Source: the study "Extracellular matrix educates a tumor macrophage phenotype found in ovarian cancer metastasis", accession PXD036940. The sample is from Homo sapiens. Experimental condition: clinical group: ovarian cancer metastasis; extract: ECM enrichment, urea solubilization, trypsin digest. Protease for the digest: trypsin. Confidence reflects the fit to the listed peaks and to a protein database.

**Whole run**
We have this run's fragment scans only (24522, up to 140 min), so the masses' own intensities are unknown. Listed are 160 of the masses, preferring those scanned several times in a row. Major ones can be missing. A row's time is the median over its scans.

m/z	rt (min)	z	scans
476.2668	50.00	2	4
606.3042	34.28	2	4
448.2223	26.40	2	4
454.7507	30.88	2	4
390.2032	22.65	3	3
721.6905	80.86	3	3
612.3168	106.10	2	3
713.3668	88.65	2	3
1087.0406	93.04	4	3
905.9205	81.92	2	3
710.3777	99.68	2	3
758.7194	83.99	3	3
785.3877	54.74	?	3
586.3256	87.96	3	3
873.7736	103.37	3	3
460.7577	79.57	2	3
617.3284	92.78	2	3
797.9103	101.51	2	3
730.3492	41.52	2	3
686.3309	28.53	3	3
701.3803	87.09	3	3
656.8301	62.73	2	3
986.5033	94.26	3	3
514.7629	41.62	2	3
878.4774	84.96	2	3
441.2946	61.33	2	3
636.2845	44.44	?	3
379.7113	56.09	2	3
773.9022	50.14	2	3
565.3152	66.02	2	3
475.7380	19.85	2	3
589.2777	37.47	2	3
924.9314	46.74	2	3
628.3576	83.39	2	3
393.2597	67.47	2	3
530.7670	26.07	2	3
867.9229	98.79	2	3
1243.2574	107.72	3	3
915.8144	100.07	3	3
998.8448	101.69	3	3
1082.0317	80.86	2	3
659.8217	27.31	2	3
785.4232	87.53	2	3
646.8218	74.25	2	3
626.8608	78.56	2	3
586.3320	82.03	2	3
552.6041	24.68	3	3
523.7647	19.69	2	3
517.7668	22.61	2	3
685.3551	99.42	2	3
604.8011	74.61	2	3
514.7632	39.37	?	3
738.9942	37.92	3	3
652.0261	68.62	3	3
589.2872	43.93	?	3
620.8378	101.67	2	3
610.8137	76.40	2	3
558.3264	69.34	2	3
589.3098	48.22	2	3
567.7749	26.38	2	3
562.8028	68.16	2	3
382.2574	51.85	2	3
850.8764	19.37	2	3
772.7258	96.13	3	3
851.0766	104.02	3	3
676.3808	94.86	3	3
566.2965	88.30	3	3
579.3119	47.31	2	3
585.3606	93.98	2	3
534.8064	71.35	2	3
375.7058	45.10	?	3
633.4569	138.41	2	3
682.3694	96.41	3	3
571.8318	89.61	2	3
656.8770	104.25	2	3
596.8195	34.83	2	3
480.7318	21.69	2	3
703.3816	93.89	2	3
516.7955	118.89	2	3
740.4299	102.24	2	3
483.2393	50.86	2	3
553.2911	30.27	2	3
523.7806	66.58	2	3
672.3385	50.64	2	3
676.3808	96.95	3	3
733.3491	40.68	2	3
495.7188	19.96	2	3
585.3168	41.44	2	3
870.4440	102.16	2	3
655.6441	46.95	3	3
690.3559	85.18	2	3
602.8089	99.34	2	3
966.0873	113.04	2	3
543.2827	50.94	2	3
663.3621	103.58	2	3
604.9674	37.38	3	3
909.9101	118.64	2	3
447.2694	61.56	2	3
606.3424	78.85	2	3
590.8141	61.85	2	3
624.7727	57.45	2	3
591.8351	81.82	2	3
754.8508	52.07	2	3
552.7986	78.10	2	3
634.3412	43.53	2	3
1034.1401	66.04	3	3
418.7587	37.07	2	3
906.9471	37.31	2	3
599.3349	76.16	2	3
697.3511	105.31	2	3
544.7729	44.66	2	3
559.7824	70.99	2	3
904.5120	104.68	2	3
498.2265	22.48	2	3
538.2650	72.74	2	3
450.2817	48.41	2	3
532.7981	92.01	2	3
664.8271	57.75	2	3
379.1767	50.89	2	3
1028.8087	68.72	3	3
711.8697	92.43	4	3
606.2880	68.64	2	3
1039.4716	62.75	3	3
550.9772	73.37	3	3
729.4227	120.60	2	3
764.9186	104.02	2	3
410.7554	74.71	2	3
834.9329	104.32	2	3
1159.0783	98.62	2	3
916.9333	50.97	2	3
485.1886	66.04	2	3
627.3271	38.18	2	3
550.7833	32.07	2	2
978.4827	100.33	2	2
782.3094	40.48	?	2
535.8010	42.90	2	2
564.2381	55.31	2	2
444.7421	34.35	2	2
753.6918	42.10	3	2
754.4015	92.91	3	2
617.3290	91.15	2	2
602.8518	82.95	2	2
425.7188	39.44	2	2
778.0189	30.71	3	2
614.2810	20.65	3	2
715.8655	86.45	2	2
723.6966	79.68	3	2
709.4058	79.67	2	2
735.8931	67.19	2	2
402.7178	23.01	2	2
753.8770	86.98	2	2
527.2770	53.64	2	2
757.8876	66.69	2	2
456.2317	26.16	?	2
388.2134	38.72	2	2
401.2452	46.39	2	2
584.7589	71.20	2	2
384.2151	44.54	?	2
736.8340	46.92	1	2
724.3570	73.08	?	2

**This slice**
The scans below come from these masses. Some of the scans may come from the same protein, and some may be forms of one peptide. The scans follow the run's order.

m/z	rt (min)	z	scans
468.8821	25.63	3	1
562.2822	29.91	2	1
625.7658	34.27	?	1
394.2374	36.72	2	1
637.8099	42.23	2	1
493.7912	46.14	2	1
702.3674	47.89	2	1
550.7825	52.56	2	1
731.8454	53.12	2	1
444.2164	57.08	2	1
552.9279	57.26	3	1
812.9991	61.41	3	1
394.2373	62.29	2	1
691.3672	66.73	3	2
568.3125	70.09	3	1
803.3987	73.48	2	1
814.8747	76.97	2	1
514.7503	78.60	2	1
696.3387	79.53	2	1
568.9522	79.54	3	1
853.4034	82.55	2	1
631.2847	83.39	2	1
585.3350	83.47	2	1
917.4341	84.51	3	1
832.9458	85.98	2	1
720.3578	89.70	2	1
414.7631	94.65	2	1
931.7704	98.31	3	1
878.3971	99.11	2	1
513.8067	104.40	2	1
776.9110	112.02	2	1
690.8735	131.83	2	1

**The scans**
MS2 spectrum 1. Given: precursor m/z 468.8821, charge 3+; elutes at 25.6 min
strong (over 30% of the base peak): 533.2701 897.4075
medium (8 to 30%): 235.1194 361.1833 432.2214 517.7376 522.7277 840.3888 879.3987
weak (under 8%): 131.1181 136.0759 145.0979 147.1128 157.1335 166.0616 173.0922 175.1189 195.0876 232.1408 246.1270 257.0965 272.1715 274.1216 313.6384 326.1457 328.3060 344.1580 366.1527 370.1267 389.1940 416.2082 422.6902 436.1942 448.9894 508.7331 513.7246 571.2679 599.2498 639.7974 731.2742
Rank 1: LC[Carbamidomethyl]PHGSGYTAEGR (secure)
Source protein: Fibrillin-3 (FBN3, Q75N90)
Interpreted peaks: Imm-Y 136.0759, int TA-CO 145.0979, int TA 173.0922, y1 175.1189, int HG 195.0876, y2 232.1408, int PH 235.1194, a2 246.1270, b2 274.1216, y3-NH3 344.1580, y3 361.1833, y4 432.2214, int PHGSG 436.1942, y10-H2O(2+) 508.7331, b10-H2O(2+) 513.7246, y10(2+) 517.7376, b10(2+) 522.7277, y5 533.2701, y8 840.3888, y9-H2O 879.3987, y9 897.4075

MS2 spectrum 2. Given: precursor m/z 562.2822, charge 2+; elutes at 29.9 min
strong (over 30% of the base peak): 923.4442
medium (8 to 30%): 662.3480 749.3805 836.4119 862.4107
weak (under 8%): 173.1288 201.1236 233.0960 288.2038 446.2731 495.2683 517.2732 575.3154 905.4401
Rank 1: SLSSSSEAVTR (secure)
Source protein: Fibrillin-3 (FBN3, Q75N90)
Interpreted peaks: a2 173.1288, b2 201.1236, y4 446.2731, y5 575.3154, y6 662.3480, y7 749.3805, y8 836.4119, y9-H2O 905.4401, y9 923.4442

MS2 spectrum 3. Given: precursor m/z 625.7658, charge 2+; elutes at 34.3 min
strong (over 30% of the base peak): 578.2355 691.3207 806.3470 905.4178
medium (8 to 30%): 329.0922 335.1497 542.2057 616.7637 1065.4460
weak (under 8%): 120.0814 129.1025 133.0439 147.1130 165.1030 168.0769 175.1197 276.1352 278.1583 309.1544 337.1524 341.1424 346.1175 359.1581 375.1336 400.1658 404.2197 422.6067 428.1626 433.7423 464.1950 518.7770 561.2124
Rank 1: QGC[Carbamidomethyl]VDINEC[Carbamidomethyl]R (secure)
Source protein: Fibrillin-3 (FBN3, Q75N90)
Interpreted peaks: Imm-C(cam) 133.0439, b2-H2O 168.0769, y1 175.1197, b3-NH3 329.0922, y2 335.1497, b3 346.1175, int C[Carbamidomethyl]VD 375.1336, b4-NH3 428.1626, y3 464.1950, b5-H2O 542.2057, y4-NH3 561.2124, y4 578.2355, parent-H2O(2+) 616.7637, y5 691.3207, y6 806.3470, y7 905.4178, y8 1065.4460

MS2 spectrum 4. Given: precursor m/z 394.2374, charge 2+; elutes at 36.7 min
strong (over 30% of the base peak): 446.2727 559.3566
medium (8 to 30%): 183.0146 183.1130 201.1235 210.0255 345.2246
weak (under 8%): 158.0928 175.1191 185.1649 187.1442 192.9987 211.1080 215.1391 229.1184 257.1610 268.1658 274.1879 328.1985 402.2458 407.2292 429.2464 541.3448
Rank 1: EVITAVR (secure)
Source protein: Collagen alpha-3(VI) chain (COL6A3, P12111)
Interpreted peaks: y1-NH3 158.0928, y1 175.1191, int IT-CO 187.1442, a2 201.1235, b2-H2O 211.1080, int IT 215.1391, b2 229.1184, y2-NH3 257.1610, y2 274.1879, y3-NH3 328.1985, y3 345.2246, y4-NH3 429.2464, y4 446.2727, y5-H2O 541.3448, y5 559.3566

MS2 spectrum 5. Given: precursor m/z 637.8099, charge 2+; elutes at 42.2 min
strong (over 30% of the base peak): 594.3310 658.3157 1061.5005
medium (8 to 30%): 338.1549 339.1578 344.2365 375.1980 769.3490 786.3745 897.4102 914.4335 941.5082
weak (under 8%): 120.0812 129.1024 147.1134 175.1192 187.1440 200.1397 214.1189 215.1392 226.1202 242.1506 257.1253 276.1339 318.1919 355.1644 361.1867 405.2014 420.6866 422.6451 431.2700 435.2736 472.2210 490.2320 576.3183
Rank 1: VNFQQPADAER (secure)
Source protein: Polyadenylate-binding protein 1 (PABPC1, P11940) (or a close relative)
Interpreted peaks: Imm-F 120.0812, y1 175.1192, b2 214.1189, int QP 226.1202, int QQ 257.1253, int FQ 276.1339, int PADA 355.1644, b3 361.1867, y3 375.1980, b4-NH3 472.2210, y6 658.3157, y7-NH3 769.3490, y7 786.3745, y8-NH3 897.4102, y8 914.4335, y9 1061.5005

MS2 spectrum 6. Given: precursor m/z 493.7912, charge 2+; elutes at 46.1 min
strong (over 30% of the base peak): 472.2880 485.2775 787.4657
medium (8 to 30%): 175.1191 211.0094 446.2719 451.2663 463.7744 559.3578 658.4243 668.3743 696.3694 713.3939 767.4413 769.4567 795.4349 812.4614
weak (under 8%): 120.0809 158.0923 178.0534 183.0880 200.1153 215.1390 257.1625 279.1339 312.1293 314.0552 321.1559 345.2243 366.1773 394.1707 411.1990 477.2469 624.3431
Compared with scan 4, the neutral mass is about 199.11 Da heavier. Shared peaks include scan 4's y1, y3, y4 and y5.
Rank 1: [Carbamyl]-REVITAVR (probable)
Source protein: Collagen alpha-3(VI) chain (COL6A3, P12111)
Interpreted peaks: y1-NH3 158.0923, y1 175.1191, b1 200.1153, int IT 215.1390, y2-NH3 257.1625, b2-NH3 312.1293, y3 345.2243, b3-NH3 411.1990, y4 446.2719, parent-NH3(2+) 485.2775, y5 559.3578, b5-H2O 624.3431, y6 658.4243, b6-NH3 696.3694, b6 713.3939, y7-H2O 769.4567, y7 787.4657, b7-NH3 795.4349, b7 812.4614

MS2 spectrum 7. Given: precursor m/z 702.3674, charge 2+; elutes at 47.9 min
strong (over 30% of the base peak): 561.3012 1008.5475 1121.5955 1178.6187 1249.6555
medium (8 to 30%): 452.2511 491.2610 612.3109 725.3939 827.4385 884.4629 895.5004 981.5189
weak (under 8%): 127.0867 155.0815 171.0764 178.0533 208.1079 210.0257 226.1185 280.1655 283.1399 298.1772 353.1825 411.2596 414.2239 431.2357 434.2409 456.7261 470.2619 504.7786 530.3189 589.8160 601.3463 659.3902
Rank 1: GPAGP[Oxidation]P[Oxidation]GLLGP[Oxidation]P[Oxidation]GPR (outside chance); else GPAGP[Oxidation]P[Oxidation]GLLGPP[Oxidation]GP[Oxidation]R (outside chance)
The doubt is over which residue is modified.
Source protein: Collagen alpha-1(XXVI) chain (COL26A1, Q96A83), if the peptide is right
Interpreted peaks for the first candidate: a2 127.0867, b2 155.0815, int GP[Oxidation] 171.0764, b3-H2O 208.1079, b3 226.1185, b4 283.1399, y10(2+) 504.7786, y11(2+) 561.3012, y12(2+) 589.8160, y6 612.3109, y7 725.3939, y9 895.5004, y10 1008.5475, y11 1121.5955, y12 1178.6187, y13 1249.6555

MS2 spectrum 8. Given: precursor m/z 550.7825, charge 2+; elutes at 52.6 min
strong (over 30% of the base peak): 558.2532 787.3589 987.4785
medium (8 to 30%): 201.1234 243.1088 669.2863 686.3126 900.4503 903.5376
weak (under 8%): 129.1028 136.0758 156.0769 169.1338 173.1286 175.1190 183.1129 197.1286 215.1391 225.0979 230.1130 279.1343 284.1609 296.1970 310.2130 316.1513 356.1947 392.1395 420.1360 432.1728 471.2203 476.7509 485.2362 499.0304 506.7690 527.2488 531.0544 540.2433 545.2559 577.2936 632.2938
Rank 1: LSLTQSDISH (secure)
Source protein: Core histone macro-H2A.2 (MACROH2A2, Q9P0M6)
Interpreted peaks: y1 156.0769, a2 173.1286, b2-H2O 183.1129, int LT-H2O 197.1286, b2 201.1234, int LT 215.1391, y2-H2O 225.0979, int TQ 230.1130, y2 243.1088, b3-H2O 296.1970, int SDI 316.1513, y3 356.1947, int TQSD 432.1728, y4 471.2203, y9-H2O(2+) 485.2362, y5-H2O 540.2433, y5 558.2532, y6-NH3 669.2863, y6 686.3126, y7 787.3589, y8 900.4503, y9 987.4785

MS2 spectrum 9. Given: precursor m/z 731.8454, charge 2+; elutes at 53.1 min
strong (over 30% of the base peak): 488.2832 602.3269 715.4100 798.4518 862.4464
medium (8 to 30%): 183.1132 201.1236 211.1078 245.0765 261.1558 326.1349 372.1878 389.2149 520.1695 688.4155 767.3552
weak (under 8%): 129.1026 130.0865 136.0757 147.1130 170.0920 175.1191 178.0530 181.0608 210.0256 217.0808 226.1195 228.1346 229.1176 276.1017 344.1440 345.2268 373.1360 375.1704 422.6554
Rank 1: EVDEQM[Oxidation]LNVQNK (secure)
Source protein: Tubulin beta chain (TUBB, P07437) (or a close relative)
Interpreted peaks: y1-H2O 129.1026, y1-NH3 130.0865, y1 147.1130, a2 201.1236, b2-H2O 211.1078, int DE-CO 217.0808, int LN 228.1346, b2 229.1176, int DE 245.0765, y2 261.1558, int QM[Oxidation] 276.1017, b3-H2O 326.1349, b3 344.1440, y3-NH3 372.1878, int DEQ 373.1360, int M[Oxidation]LN 375.1704, y3 389.2149, y4 488.2832, int DEQM[Oxidation] 520.1695, y5 602.3269, y6 715.4100, y7-CH4SO 798.4518, y7 862.4464

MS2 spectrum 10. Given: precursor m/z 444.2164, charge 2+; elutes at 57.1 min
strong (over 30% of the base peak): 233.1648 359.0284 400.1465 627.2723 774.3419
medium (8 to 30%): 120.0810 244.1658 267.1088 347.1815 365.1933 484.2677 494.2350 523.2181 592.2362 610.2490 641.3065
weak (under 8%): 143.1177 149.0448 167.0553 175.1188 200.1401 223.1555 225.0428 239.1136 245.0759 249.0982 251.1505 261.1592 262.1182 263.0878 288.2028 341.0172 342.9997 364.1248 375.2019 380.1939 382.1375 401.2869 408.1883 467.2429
Rank 1: LFNIHED (secure)
Source protein: Apoptosis-inducing factor 1, mitochondrial (AIFM1, O95831)
Interpreted peaks: Imm-F 120.0810, int IH-CO 223.1555, a2 233.1648, int HE-CO 239.1136, y2-H2O 245.0759, int HE-H2O 249.0982, int IH 251.1505, b2 261.1592, int FN 262.1182, y2 263.0878, int HE 267.1088, int NIH 365.1933, b3 375.2019, int IHE 380.1939, y3-H2O 382.1375, y3 400.1465, int NIHE 494.2350, y5-NH3 610.2490, y5 627.2723, y6 774.3419

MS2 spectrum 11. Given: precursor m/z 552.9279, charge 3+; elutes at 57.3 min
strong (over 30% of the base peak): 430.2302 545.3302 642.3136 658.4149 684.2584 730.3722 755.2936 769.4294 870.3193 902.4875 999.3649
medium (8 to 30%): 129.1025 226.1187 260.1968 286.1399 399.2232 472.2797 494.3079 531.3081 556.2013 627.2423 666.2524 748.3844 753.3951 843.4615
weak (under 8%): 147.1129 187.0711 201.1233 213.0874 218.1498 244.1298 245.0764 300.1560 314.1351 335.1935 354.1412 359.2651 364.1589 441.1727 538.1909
Rank 1: TDHSDAGADELGEVIK (secure)
Source protein: Protein SET (SET, Q01105)
Interpreted peaks: y1-H2O 129.1025, y1 147.1129, int DA 187.0711, int DE 245.0764, y2 260.1968, int GEV 286.1399, int ELG 300.1560, b3 354.1412, y3 359.2651, int LGEV 399.2232, b4 441.1727, b5-H2O 538.1909, y5 545.3302, b5 556.2013, b6 627.2423, y6 658.4149, b7-H2O 666.2524, b7 684.2584, b8 755.2936, b9 870.3193, y8 902.4875, b10 999.3649

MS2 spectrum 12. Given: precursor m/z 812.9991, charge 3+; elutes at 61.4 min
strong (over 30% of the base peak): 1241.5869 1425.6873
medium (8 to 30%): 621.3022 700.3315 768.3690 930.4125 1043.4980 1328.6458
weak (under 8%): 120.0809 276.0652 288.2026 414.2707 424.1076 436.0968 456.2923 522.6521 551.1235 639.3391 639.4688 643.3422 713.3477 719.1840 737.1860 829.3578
Rank 1: C[Carbamidomethyl]DC[Carbamidomethyl]DEGFQPSPTLTEC[Carbamidomethyl]HDIR (secure)
Source protein: Fibrillin-3 (FBN3, Q75N90)
Interpreted peaks: Imm-F 120.0809, b2 276.0652, y2 288.2026, b3 436.0968, b4 551.1235, y10(2+) 621.3022, y5 700.3315, y12(2+) 713.3477, b6-H2O 719.1840, b6 737.1860, y13-H2O(2+) 768.3690, y6 829.3578, y7 930.4125, y8 1043.4980, y10 1241.5869, y11 1328.6458, y12 1425.6873

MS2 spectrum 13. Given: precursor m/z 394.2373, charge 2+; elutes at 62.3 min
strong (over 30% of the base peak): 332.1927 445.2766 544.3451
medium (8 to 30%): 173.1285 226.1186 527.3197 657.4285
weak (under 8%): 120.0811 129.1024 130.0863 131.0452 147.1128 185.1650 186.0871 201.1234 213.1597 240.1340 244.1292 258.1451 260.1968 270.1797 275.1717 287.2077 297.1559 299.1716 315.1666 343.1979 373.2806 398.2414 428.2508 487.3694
Rank 1: [Carbamyl]-SLVLGQK (probable)
Source protein: Core histone macro-H2A.2 (MACROH2A2, Q9P0M6)
Interpreted peaks: y1-H2O 129.1024, y1-NH3 130.0863, b1 131.0452, y1 147.1128, int LV-CO 185.1650, int GQ 186.0871, int LV 213.1597, b2-H2O 226.1186, b2 244.1292, y2-NH3 258.1451, int VLG 270.1797, y2 275.1717, int LGQ 299.1716, y3-NH3 315.1666, y3 332.1927, b3 343.1979, int VLGQ 398.2414, y4-NH3 428.2508, y4 445.2766, y5-NH3 527.3197, y5 544.3451, y6 657.4285

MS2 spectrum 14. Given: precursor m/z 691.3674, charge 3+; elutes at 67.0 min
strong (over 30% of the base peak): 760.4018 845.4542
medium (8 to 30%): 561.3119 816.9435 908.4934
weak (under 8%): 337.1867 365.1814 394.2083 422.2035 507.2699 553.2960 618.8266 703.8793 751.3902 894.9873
Rank 1: not identified

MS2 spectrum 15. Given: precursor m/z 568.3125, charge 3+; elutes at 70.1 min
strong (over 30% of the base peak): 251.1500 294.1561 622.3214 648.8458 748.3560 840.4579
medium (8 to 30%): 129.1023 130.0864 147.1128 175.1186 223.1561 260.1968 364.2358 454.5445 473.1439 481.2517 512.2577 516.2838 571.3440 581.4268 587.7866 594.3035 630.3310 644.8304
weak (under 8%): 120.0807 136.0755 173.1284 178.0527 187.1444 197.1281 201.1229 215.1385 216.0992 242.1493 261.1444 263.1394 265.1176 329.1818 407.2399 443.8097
Rank 1: [Carbamyl]-LHISQLQHENSILK (probable)
Source protein: Dynactin subunit 1 (DCTN1, Q14203)
Interpreted peaks: a1 129.1023, y1-NH3 130.0864, y1 147.1128, int IS-CO 173.1284, y3(2+) 187.1444, int IS 201.1229, int SQ 216.0992, int HI-CO 223.1561, int QL 242.1493, int HI 251.1500, y2 260.1968, b2 294.1561, int ISQ 329.1818, b3 407.2399, y13(3+) 516.2838, y11(2+) 648.8458, y7 840.4579

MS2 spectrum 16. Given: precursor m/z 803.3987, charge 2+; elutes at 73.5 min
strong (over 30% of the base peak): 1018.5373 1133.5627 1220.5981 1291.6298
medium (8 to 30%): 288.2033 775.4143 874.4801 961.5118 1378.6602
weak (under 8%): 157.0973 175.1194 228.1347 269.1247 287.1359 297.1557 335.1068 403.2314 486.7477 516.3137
Rank 1: VGASASDGSVC[Carbamidomethyl]VLDLR (secure)
Source protein: F-box-like/WD repeat-containing protein TBL1XR1 (TBL1XR1, Q9BZK7) (or a close relative)
Interpreted peaks: b2 157.0973, y1 175.1194, b3 228.1347, int GASA 287.1359, y2 288.2033, b4-H2O 297.1557, y3 403.2314, y4 516.3137, y6 775.4143, y7 874.4801, y8 961.5118, y9 1018.5373, y10 1133.5627, y11 1220.5981, y12 1291.6298, y13 1378.6602

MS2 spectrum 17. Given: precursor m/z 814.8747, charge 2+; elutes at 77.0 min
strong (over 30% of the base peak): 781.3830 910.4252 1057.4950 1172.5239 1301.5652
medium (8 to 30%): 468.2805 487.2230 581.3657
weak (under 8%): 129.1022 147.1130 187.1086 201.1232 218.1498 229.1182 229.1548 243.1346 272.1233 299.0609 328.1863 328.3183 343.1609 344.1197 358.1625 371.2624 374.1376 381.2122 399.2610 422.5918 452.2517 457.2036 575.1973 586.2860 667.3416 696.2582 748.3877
Rank 1: VDLEDFENNTAYAK (secure)
Source protein: Microfibril-associated glycoprotein 4 (MFAP4, P55083)
Interpreted peaks: y1-H2O 129.1022, y1 147.1130, a2 187.1086, y2-NH3 201.1232, y2 218.1498, int DL 229.1182, int LE 243.1346, b3 328.1863, int DLE 358.1625, y3 381.2122, y4 452.2517, y6 667.3416, y7 781.3830, y8 910.4252, y9 1057.4950, y10 1172.5239, y11 1301.5652

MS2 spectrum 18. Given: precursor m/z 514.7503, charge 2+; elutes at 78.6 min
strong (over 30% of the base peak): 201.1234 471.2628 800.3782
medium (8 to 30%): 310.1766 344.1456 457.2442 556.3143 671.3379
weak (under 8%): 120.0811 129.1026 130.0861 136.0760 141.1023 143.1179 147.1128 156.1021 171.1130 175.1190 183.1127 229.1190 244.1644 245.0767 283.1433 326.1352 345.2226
Rank 1: DIEDVFYK (secure)
Source protein: Serine/arginine-rich splicing factor 1 (SRSF1, Q07955)
Interpreted peaks: Imm-F 120.0811, y1-H2O 129.1026, y1-NH3 130.0861, Imm-Y 136.0760, y1 147.1128, a2 201.1234, b2 229.1190, int ED 245.0767, y2 310.1766, int EDV-H2O 326.1352, int EDV 344.1456, y3 457.2442, y4 556.3143, y5 671.3379, y6 800.3782

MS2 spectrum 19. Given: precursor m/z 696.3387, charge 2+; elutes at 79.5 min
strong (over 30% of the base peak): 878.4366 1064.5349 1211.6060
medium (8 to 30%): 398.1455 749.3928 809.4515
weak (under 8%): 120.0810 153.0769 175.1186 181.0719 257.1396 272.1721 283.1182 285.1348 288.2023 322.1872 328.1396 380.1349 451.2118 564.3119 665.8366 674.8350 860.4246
Rank 1: [Carbamyl]-HFSVEGQLEFR (probable)
Source protein: Heat shock protein HSP 90-alpha (HSP90AA1, P07900) (or a close relative)
Interpreted peaks: Imm-F 120.0810, a1 153.0769, y1 175.1186, b1 181.0719, y2 322.1872, b2 328.1396, y4 564.3119, y6 749.3928, y7-H2O 860.4246, y7 878.4366, y9 1064.5349, y10 1211.6060

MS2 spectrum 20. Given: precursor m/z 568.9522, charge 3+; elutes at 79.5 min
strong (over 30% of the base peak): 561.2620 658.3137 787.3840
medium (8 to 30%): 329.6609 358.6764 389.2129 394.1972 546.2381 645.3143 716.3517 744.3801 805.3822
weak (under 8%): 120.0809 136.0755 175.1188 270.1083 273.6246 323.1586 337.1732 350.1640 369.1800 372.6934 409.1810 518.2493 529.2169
Rank 1: [Carbamyl]-HLDHVAALFPGDVDR (probable)
Source protein: Glycogen phosphorylase, brain form (PYGB, P11216)
Interpreted peaks: Imm-F 120.0809, y1 175.1188, int PGD 270.1083, b4(2+) 273.6246, b5(2+) 323.1586, y6(2+) 329.6609, b6(2+) 358.6764, y3 389.2129, b7(2+) 394.1972, b3 409.1810, a4 518.2493, b4 546.2381, y5 561.2620, b5 645.3143, y6 658.3137, b6 716.3517, b7 787.3840, y7 805.3822

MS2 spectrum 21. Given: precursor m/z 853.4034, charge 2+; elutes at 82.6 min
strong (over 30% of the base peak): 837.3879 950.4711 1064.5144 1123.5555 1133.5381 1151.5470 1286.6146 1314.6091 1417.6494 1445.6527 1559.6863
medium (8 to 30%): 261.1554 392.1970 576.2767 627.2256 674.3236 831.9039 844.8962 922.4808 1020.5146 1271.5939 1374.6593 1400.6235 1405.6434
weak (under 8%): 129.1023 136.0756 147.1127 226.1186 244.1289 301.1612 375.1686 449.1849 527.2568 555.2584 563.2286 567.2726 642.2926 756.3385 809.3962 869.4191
Rank 1: [Carbamyl]-TRPEFYLNSYMNK (uncertain)
Source protein: Collagen alpha-3(VI) chain (COL6A3, P12111), if the peptide is right
Interpreted peaks: y1-H2O 129.1023, Imm-Y 136.0756, y1 147.1127, y2-NH3 244.1289, y2 261.1554, b2 301.1612, y3-NH3 375.1686, y3 392.1970, b4 527.2568, y4 555.2584, b9-H2O(2+) 567.2726, b9(2+) 576.2767, y5 642.2926, b5 674.3236, y6 756.3385, a6 809.3962, b6 837.3879, parent-NH3(2+) 844.8962, y7 869.4191, a7 922.4808, b7 950.4711, b8 1064.5144, a9 1123.5555, b9-H2O 1133.5381, b9 1151.5470, a10 1286.6146, b10 1314.6091, y11 1405.6434, a11 1417.6494, b11 1445.6527, b12 1559.6863

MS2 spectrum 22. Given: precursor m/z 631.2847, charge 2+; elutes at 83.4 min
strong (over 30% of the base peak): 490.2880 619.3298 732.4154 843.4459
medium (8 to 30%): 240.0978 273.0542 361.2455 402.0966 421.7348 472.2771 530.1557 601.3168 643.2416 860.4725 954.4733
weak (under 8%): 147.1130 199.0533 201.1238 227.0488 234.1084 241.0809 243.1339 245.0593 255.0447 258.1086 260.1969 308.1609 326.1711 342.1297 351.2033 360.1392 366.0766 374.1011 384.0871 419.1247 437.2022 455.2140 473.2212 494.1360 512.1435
Rank 1: C[Pyro-carbamidomethyl]EEQLEETIK (favoured)
Source protein: Core histone macro-H2A.2 (MACROH2A2, Q9P0M6), if the peptide is right
Interpreted peaks: y1 147.1130, int EQ-H2O 240.0978, int LE 243.1339, a2 245.0593, b2-H2O 255.0447, int EQ 258.1086, y2 260.1969, b2 273.0542, int EET-H2O 342.1297, int EET 360.1392, y3 361.2455, a3 374.1011, b3-H2O 384.0871, b3 402.0966, y7-H2O(2+) 421.7348, y4-H2O 472.2771, int LEET 473.2212, y4 490.2880, b4-H2O 512.1435, b4 530.1557, y5-H2O 601.3168, y5 619.3298, b5 643.2416, y6 732.4154, y7-NH3 843.4459, y7 860.4725

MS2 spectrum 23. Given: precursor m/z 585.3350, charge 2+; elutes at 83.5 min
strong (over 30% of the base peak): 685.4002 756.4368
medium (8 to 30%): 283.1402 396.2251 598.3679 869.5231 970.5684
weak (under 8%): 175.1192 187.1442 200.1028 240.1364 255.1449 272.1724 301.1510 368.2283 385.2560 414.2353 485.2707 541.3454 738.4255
Rank 1: [Carbamyl]-GVTIASGGVLPR (probable)
Source protein: Core histone macro-H2A.2 (MACROH2A2, Q9P0M6)
Interpreted peaks: y1 175.1192, b2 200.1028, y2-NH3 255.1449, y2 272.1724, b3-H2O 283.1402, b3 301.1510, y3-NH3 368.2283, y3 385.2560, b4-H2O 396.2251, b4 414.2353, b5 485.2707, y5 541.3454, y6 598.3679, y7 685.4002, y8-H2O 738.4255, y8 756.4368, y9 869.5231, y10 970.5684

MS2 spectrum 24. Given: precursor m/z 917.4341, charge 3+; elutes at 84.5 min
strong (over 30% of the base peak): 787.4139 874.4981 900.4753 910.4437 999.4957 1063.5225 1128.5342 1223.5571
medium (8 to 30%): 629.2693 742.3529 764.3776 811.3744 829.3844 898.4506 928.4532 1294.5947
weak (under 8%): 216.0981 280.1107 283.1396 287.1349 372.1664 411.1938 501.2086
Rank 1: AYHEQLSVAEITNAC[Carbamidomethyl]FEPANQMVK (secure)
Source protein: Tubulin alpha-1A chain (TUBA1A, Q71U36) (or a close relative)
Interpreted peaks: int TN 216.0981, int PAN 283.1396, int TNA 287.1349, b3 372.1664, b4 501.2086, b5 629.2693, b6 742.3529, b14(2+) 764.3776, y7 787.4139, b7-H2O 811.3744, b7 829.3844, y8-H2O 898.4506, b8-H2O 910.4437, b8 928.4532, b9 999.4957, y9 1063.5225, b10 1128.5342, y10 1223.5571, y11 1294.5947

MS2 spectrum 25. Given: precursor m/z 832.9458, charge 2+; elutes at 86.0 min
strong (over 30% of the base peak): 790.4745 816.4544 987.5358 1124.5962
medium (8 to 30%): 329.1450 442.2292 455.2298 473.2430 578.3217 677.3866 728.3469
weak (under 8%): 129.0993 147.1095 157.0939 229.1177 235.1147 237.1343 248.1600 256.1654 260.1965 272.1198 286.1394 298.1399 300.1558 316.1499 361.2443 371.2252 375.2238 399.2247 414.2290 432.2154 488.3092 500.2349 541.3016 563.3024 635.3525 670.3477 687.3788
Rank 1: [Carbamyl]-VEGIVHPTTAEIDLK (probable)
Source protein: Core histone macro-H2A.2 (MACROH2A2, Q9P0M6)
Interpreted peaks: y2 260.1965, int EGI 300.1558, b3 329.1450, y3 375.2238, int EGIV 399.2247, b4 442.2292, y4 488.3092, int PTTAE 500.2349, b5 541.3016, y9 987.5358, y10 1124.5962

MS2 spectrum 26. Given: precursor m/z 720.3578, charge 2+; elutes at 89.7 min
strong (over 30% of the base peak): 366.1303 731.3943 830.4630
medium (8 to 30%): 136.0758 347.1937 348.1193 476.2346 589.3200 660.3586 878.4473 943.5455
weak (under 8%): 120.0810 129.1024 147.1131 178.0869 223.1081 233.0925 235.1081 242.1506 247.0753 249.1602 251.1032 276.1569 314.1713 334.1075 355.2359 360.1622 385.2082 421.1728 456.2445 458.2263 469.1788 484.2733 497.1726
Rank 1: YSDMIVAAIQ[Deamidated]AEK (secure)
Source protein: Histone H1.0 (H1-0, P07305)
Interpreted peaks: y1-H2O 129.1024, Imm-Y 136.0758, y1 147.1131, a2 223.1081, b2-H2O 233.0925, int VAA 242.1506, int DM 247.0753, b2 251.1032, y2 276.1569, int AIQ[Deamidated] 314.1713, int SDM 334.1075, y3 347.1937, b3-H2O 348.1193, int IVAA 355.2359, int DMI 360.1622, b3 366.1303, int AAIQ[Deamidated] 385.2082, y4-H2O 458.2263, a4 469.1788, y4 476.2346, b4 497.1726, y5 589.3200, y6 660.3586, y7 731.3943, y8 830.4630, y9 943.5455

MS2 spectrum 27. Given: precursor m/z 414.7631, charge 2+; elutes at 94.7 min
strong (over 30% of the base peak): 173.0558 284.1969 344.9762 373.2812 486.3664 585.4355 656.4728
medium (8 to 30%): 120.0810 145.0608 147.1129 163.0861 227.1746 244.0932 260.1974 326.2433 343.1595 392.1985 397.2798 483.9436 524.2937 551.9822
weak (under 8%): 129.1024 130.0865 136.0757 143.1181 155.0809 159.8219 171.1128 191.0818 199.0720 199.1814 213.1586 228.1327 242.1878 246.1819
Rank 1: [Carbamyl]-EAVLLLK (probable)
Source protein: Large ribosomal subunit protein uL4 (RPL4, P36578)
Interpreted peaks: y1-H2O 129.1024, y1-NH3 130.0865, int AV-CO 143.1181, a1 145.0608, y1 147.1129, int AV 171.1128, b1 173.0558, int LL-CO 199.1814, int VL 213.1586, int LL 227.1746, y2-H2O 242.1878, b2 244.0932, y2 260.1974, int AVL 284.1969, int VLL 326.2433, b3 343.1595, y3 373.2812, int AVLL 397.2798, y4 486.3664, y5 585.4355, y6 656.4728

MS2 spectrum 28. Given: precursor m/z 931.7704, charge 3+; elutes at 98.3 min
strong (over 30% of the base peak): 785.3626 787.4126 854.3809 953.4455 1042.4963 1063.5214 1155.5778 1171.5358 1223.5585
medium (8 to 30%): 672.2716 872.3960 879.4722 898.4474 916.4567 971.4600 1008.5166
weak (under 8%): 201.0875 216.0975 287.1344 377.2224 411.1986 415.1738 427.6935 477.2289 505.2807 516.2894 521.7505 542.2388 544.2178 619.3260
Relative to scan 24, the neutral mass is about 43.01 Da heavier. Shared peaks include scan 24's y7, y9 and y10. Shifted by that mass: that scan's b3 to 415.1738, b4 to 544.2178, b5 to 672.2716, b6 to 785.3626, b7 to 872.3960.
Rank 1: [Carbamyl]-AYHEQLSVAEITNAC[Carbamidomethyl]FEPANQMVK (probable)
Source protein: Tubulin alpha-1A chain (TUBA1A, Q71U36) (or a close relative)
Interpreted peaks: int AE 201.0875, int TN 216.0975, int TNA 287.1344, y3 377.2224, int PANQ 411.1986, b3 415.1738, b7-H2O(2+) 427.6935, b8-H2O(2+) 477.2289, y4 505.2807, b9(2+) 521.7505, int PANQM 542.2388, b4 544.2178, y5 619.3260, b5 672.2716, b6 785.3626, y7 787.4126, b7-H2O 854.3809, b7 872.3960, y8-H2O 898.4474, y8 916.4567, b8-H2O 953.4455, b8 971.4600, b9 1042.4963, y9 1063.5214, b10 1171.5358, y10 1223.5585

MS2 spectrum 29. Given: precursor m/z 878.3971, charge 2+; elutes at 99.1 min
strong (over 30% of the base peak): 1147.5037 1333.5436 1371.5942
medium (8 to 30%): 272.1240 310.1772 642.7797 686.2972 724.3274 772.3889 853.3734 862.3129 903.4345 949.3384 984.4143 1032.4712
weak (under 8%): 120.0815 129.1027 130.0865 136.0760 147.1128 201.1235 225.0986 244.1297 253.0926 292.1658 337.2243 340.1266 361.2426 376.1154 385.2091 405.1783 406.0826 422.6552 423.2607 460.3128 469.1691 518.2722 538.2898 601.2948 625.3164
Rank 1: [Carbamyl]-DLISHDEMFSDIYK (probable)
Source protein: Translationally-controlled tumor protein (TPT1, P13693)
Interpreted peaks: Imm-F 120.0815, y1-H2O 129.1027, y1-NH3 130.0865, Imm-Y 136.0760, y1 147.1128, int IS 201.1235, int SH 225.0986, a2 244.1297, int HD 253.0926, b2 272.1240, y2-H2O 292.1658, y2 310.1772, int SHD 340.1266, int DEM 376.1154, b3 385.2091, y3 423.2607, int SHDE 469.1691, y4 538.2898, y5 625.3164, y10(2+) 642.7797, y11(2+) 686.2972, b6 724.3274, y6 772.3889, b7 853.3734, y7 903.4345, b8 984.4143, y8 1032.4712, y9 1147.5037, b11 1333.5436, y11 1371.5942

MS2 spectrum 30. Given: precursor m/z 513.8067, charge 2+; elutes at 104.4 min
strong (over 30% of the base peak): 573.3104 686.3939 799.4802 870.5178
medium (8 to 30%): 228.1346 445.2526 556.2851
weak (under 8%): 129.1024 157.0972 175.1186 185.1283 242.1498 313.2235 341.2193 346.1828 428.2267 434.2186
Rank 1: [Carbamyl]-LAILQVGNR (probable)
Source protein: C-1-tetrahydrofolate synthase, cytoplasmic (MTHFD1, P11586)
Interpreted peaks: a1 129.1024, b1 157.0972, y1 175.1186, int AI 185.1283, b2 228.1346, int LQ 242.1498, a3 313.2235, b3 341.2193, y3 346.1828, y4-NH3 428.2267, y4 445.2526, y5-NH3 556.2851, y5 573.3104, y6 686.3939, y7 799.4802, y8 870.5178

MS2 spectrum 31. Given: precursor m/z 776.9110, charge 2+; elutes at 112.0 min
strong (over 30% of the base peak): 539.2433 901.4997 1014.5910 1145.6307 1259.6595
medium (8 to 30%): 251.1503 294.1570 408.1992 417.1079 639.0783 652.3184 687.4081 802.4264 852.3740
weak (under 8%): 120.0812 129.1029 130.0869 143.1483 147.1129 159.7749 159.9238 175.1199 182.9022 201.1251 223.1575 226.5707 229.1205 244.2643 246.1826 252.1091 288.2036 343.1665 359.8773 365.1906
Rank 1: [Carbamyl]-LHNMIVDLDNVVK (probable)
Source protein: MICOS complex subunit MIC60 (IMMT, Q16891)
Interpreted peaks: a1 129.1029, y1-NH3 130.0869, y1 147.1129, int DL-CO 201.1251, int DL 229.1205, y2 246.1826, int HN 252.1091, b2 294.1570, b3 408.1992, b4 539.2433, b5 652.3184, y6 687.4081, y7 802.4264, y8 901.4997, y9 1014.5910, y10 1145.6307, y11 1259.6595

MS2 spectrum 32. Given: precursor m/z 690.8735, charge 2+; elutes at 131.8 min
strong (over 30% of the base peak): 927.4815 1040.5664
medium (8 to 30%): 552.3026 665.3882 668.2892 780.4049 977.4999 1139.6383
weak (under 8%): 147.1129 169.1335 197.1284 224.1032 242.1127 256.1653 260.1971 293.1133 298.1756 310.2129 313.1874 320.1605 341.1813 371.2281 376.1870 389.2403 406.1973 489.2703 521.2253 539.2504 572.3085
Rank 1: [Carbamyl]-TPVLFDIYEIK (probable)
Source protein: Annexin A11 (ANXA11, P50995)
Interpreted peaks: y1 147.1129, int PV-CO 169.1335, int PV 197.1284, b2-H2O 224.1032, b2 242.1127, y2 260.1971, int YE 293.1133, int PVL 310.2129, a3 313.1874, b3 341.1813, y3-H2O 371.2281, int LFD 376.1870, y3 389.2403, int IYE 406.1973, int LFDI 489.2703, int DIYE 521.2253, int FDIY 539.2504, y4 552.3026, int PVLFD 572.3085, y5 665.3882, y6 780.4049, y7 927.4815, y8 1040.5664, y9 1139.6383

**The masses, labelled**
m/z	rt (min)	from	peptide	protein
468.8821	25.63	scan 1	LC[Carbamidomethyl]PHGSGYTAEGR	FBN3
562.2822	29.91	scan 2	SLSSSSEAVTR	FBN3
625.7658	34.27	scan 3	QGC[Carbamidomethyl]VDINEC[Carbamidomethyl]R	FBN3
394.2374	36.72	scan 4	EVITAVR	COL6A3
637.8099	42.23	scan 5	VNFQQPADAER	PABPC1 (or a close relative)
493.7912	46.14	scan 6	[Carbamyl]-REVITAVR	COL6A3
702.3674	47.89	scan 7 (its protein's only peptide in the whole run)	GPAGP[Oxidation]P[Oxidation]GLLGP[Oxidation]P[Oxidation]GPR (only a guess)	COL26A1, if the peptide is right (rests on one peptide)
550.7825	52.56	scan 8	LSLTQSDISH	MACROH2A2
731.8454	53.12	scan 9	EVDEQM[Oxidation]LNVQNK	TUBB (or a close relative)
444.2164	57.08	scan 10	LFNIHED	AIFM1
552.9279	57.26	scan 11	TDHSDAGADELGEVIK	SET
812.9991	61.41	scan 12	C[Carbamidomethyl]DC[Carbamidomethyl]DEGFQPSPTLTEC[Carbamidomethyl]HDIR	FBN3
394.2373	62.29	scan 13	[Carbamyl]-SLVLGQK	MACROH2A2
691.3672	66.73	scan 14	unknown	-
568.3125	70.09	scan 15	[Carbamyl]-LHISQLQHENSILK	DCTN1
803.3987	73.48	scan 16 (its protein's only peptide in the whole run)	VGASASDGSVC[Carbamidomethyl]VLDLR	TBL1XR1 (or a close relative) (rests on one peptide)
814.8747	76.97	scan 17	VDLEDFENNTAYAK	MFAP4
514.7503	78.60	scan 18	DIEDVFYK	SRSF1
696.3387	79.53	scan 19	[Carbamyl]-HFSVEGQLEFR	HSP90AA1 (or a close relative)
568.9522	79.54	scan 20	[Carbamyl]-HLDHVAALFPGDVDR	PYGB
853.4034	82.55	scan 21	[Carbamyl]-TRPEFYLNSYMNK (uncertain)	COL6A3, if the peptide is right
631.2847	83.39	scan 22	C[Pyro-carbamidomethyl]EEQLEETIK (uncertain)	MACROH2A2, if the peptide is right
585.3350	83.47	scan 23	[Carbamyl]-GVTIASGGVLPR	MACROH2A2
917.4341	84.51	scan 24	AYHEQLSVAEITNAC[Carbamidomethyl]FEPANQMVK	TUBA1A (or a close relative)
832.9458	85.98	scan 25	[Carbamyl]-VEGIVHPTTAEIDLK	MACROH2A2
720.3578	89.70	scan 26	YSDMIVAAIQ[Deamidated]AEK	H1-0
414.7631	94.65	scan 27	[Carbamyl]-EAVLLLK	RPL4
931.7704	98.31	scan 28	[Carbamyl]-AYHEQLSVAEITNAC[Carbamidomethyl]FEPANQMVK	TUBA1A (or a close relative)
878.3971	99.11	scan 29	[Carbamyl]-DLISHDEMFSDIYK	TPT1
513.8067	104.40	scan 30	[Carbamyl]-LAILQVGNR	MTHFD1
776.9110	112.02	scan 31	[Carbamyl]-LHNMIVDLDNVVK	IMMT
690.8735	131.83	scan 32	[Carbamyl]-TPVLFDIYEIK	ANXA11

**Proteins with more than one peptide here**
- Scans 1, 2, 3 and 12: 4 peptides of Fibrillin-3 (FBN3, Q75N90). These scans cover residues 1151-1160, 2277-2296, 2311-2321 and 2350-2362 of its 2809 residues.
- Scans 4 and 6: 2 peptides of Collagen alpha-3(VI) chain (COL6A3, P12111). These scans cover residues 506-513 of its 3177 residues. Scan 21 may belong here too.
- Scans 8, 13, 23 and 25: 4 peptides of Core histone macro-H2A.2 (MACROH2A2, Q9P0M6). These scans cover residues 97-108, 190-206 and 212-226 of its 372 residues. Scan 22 may belong here too.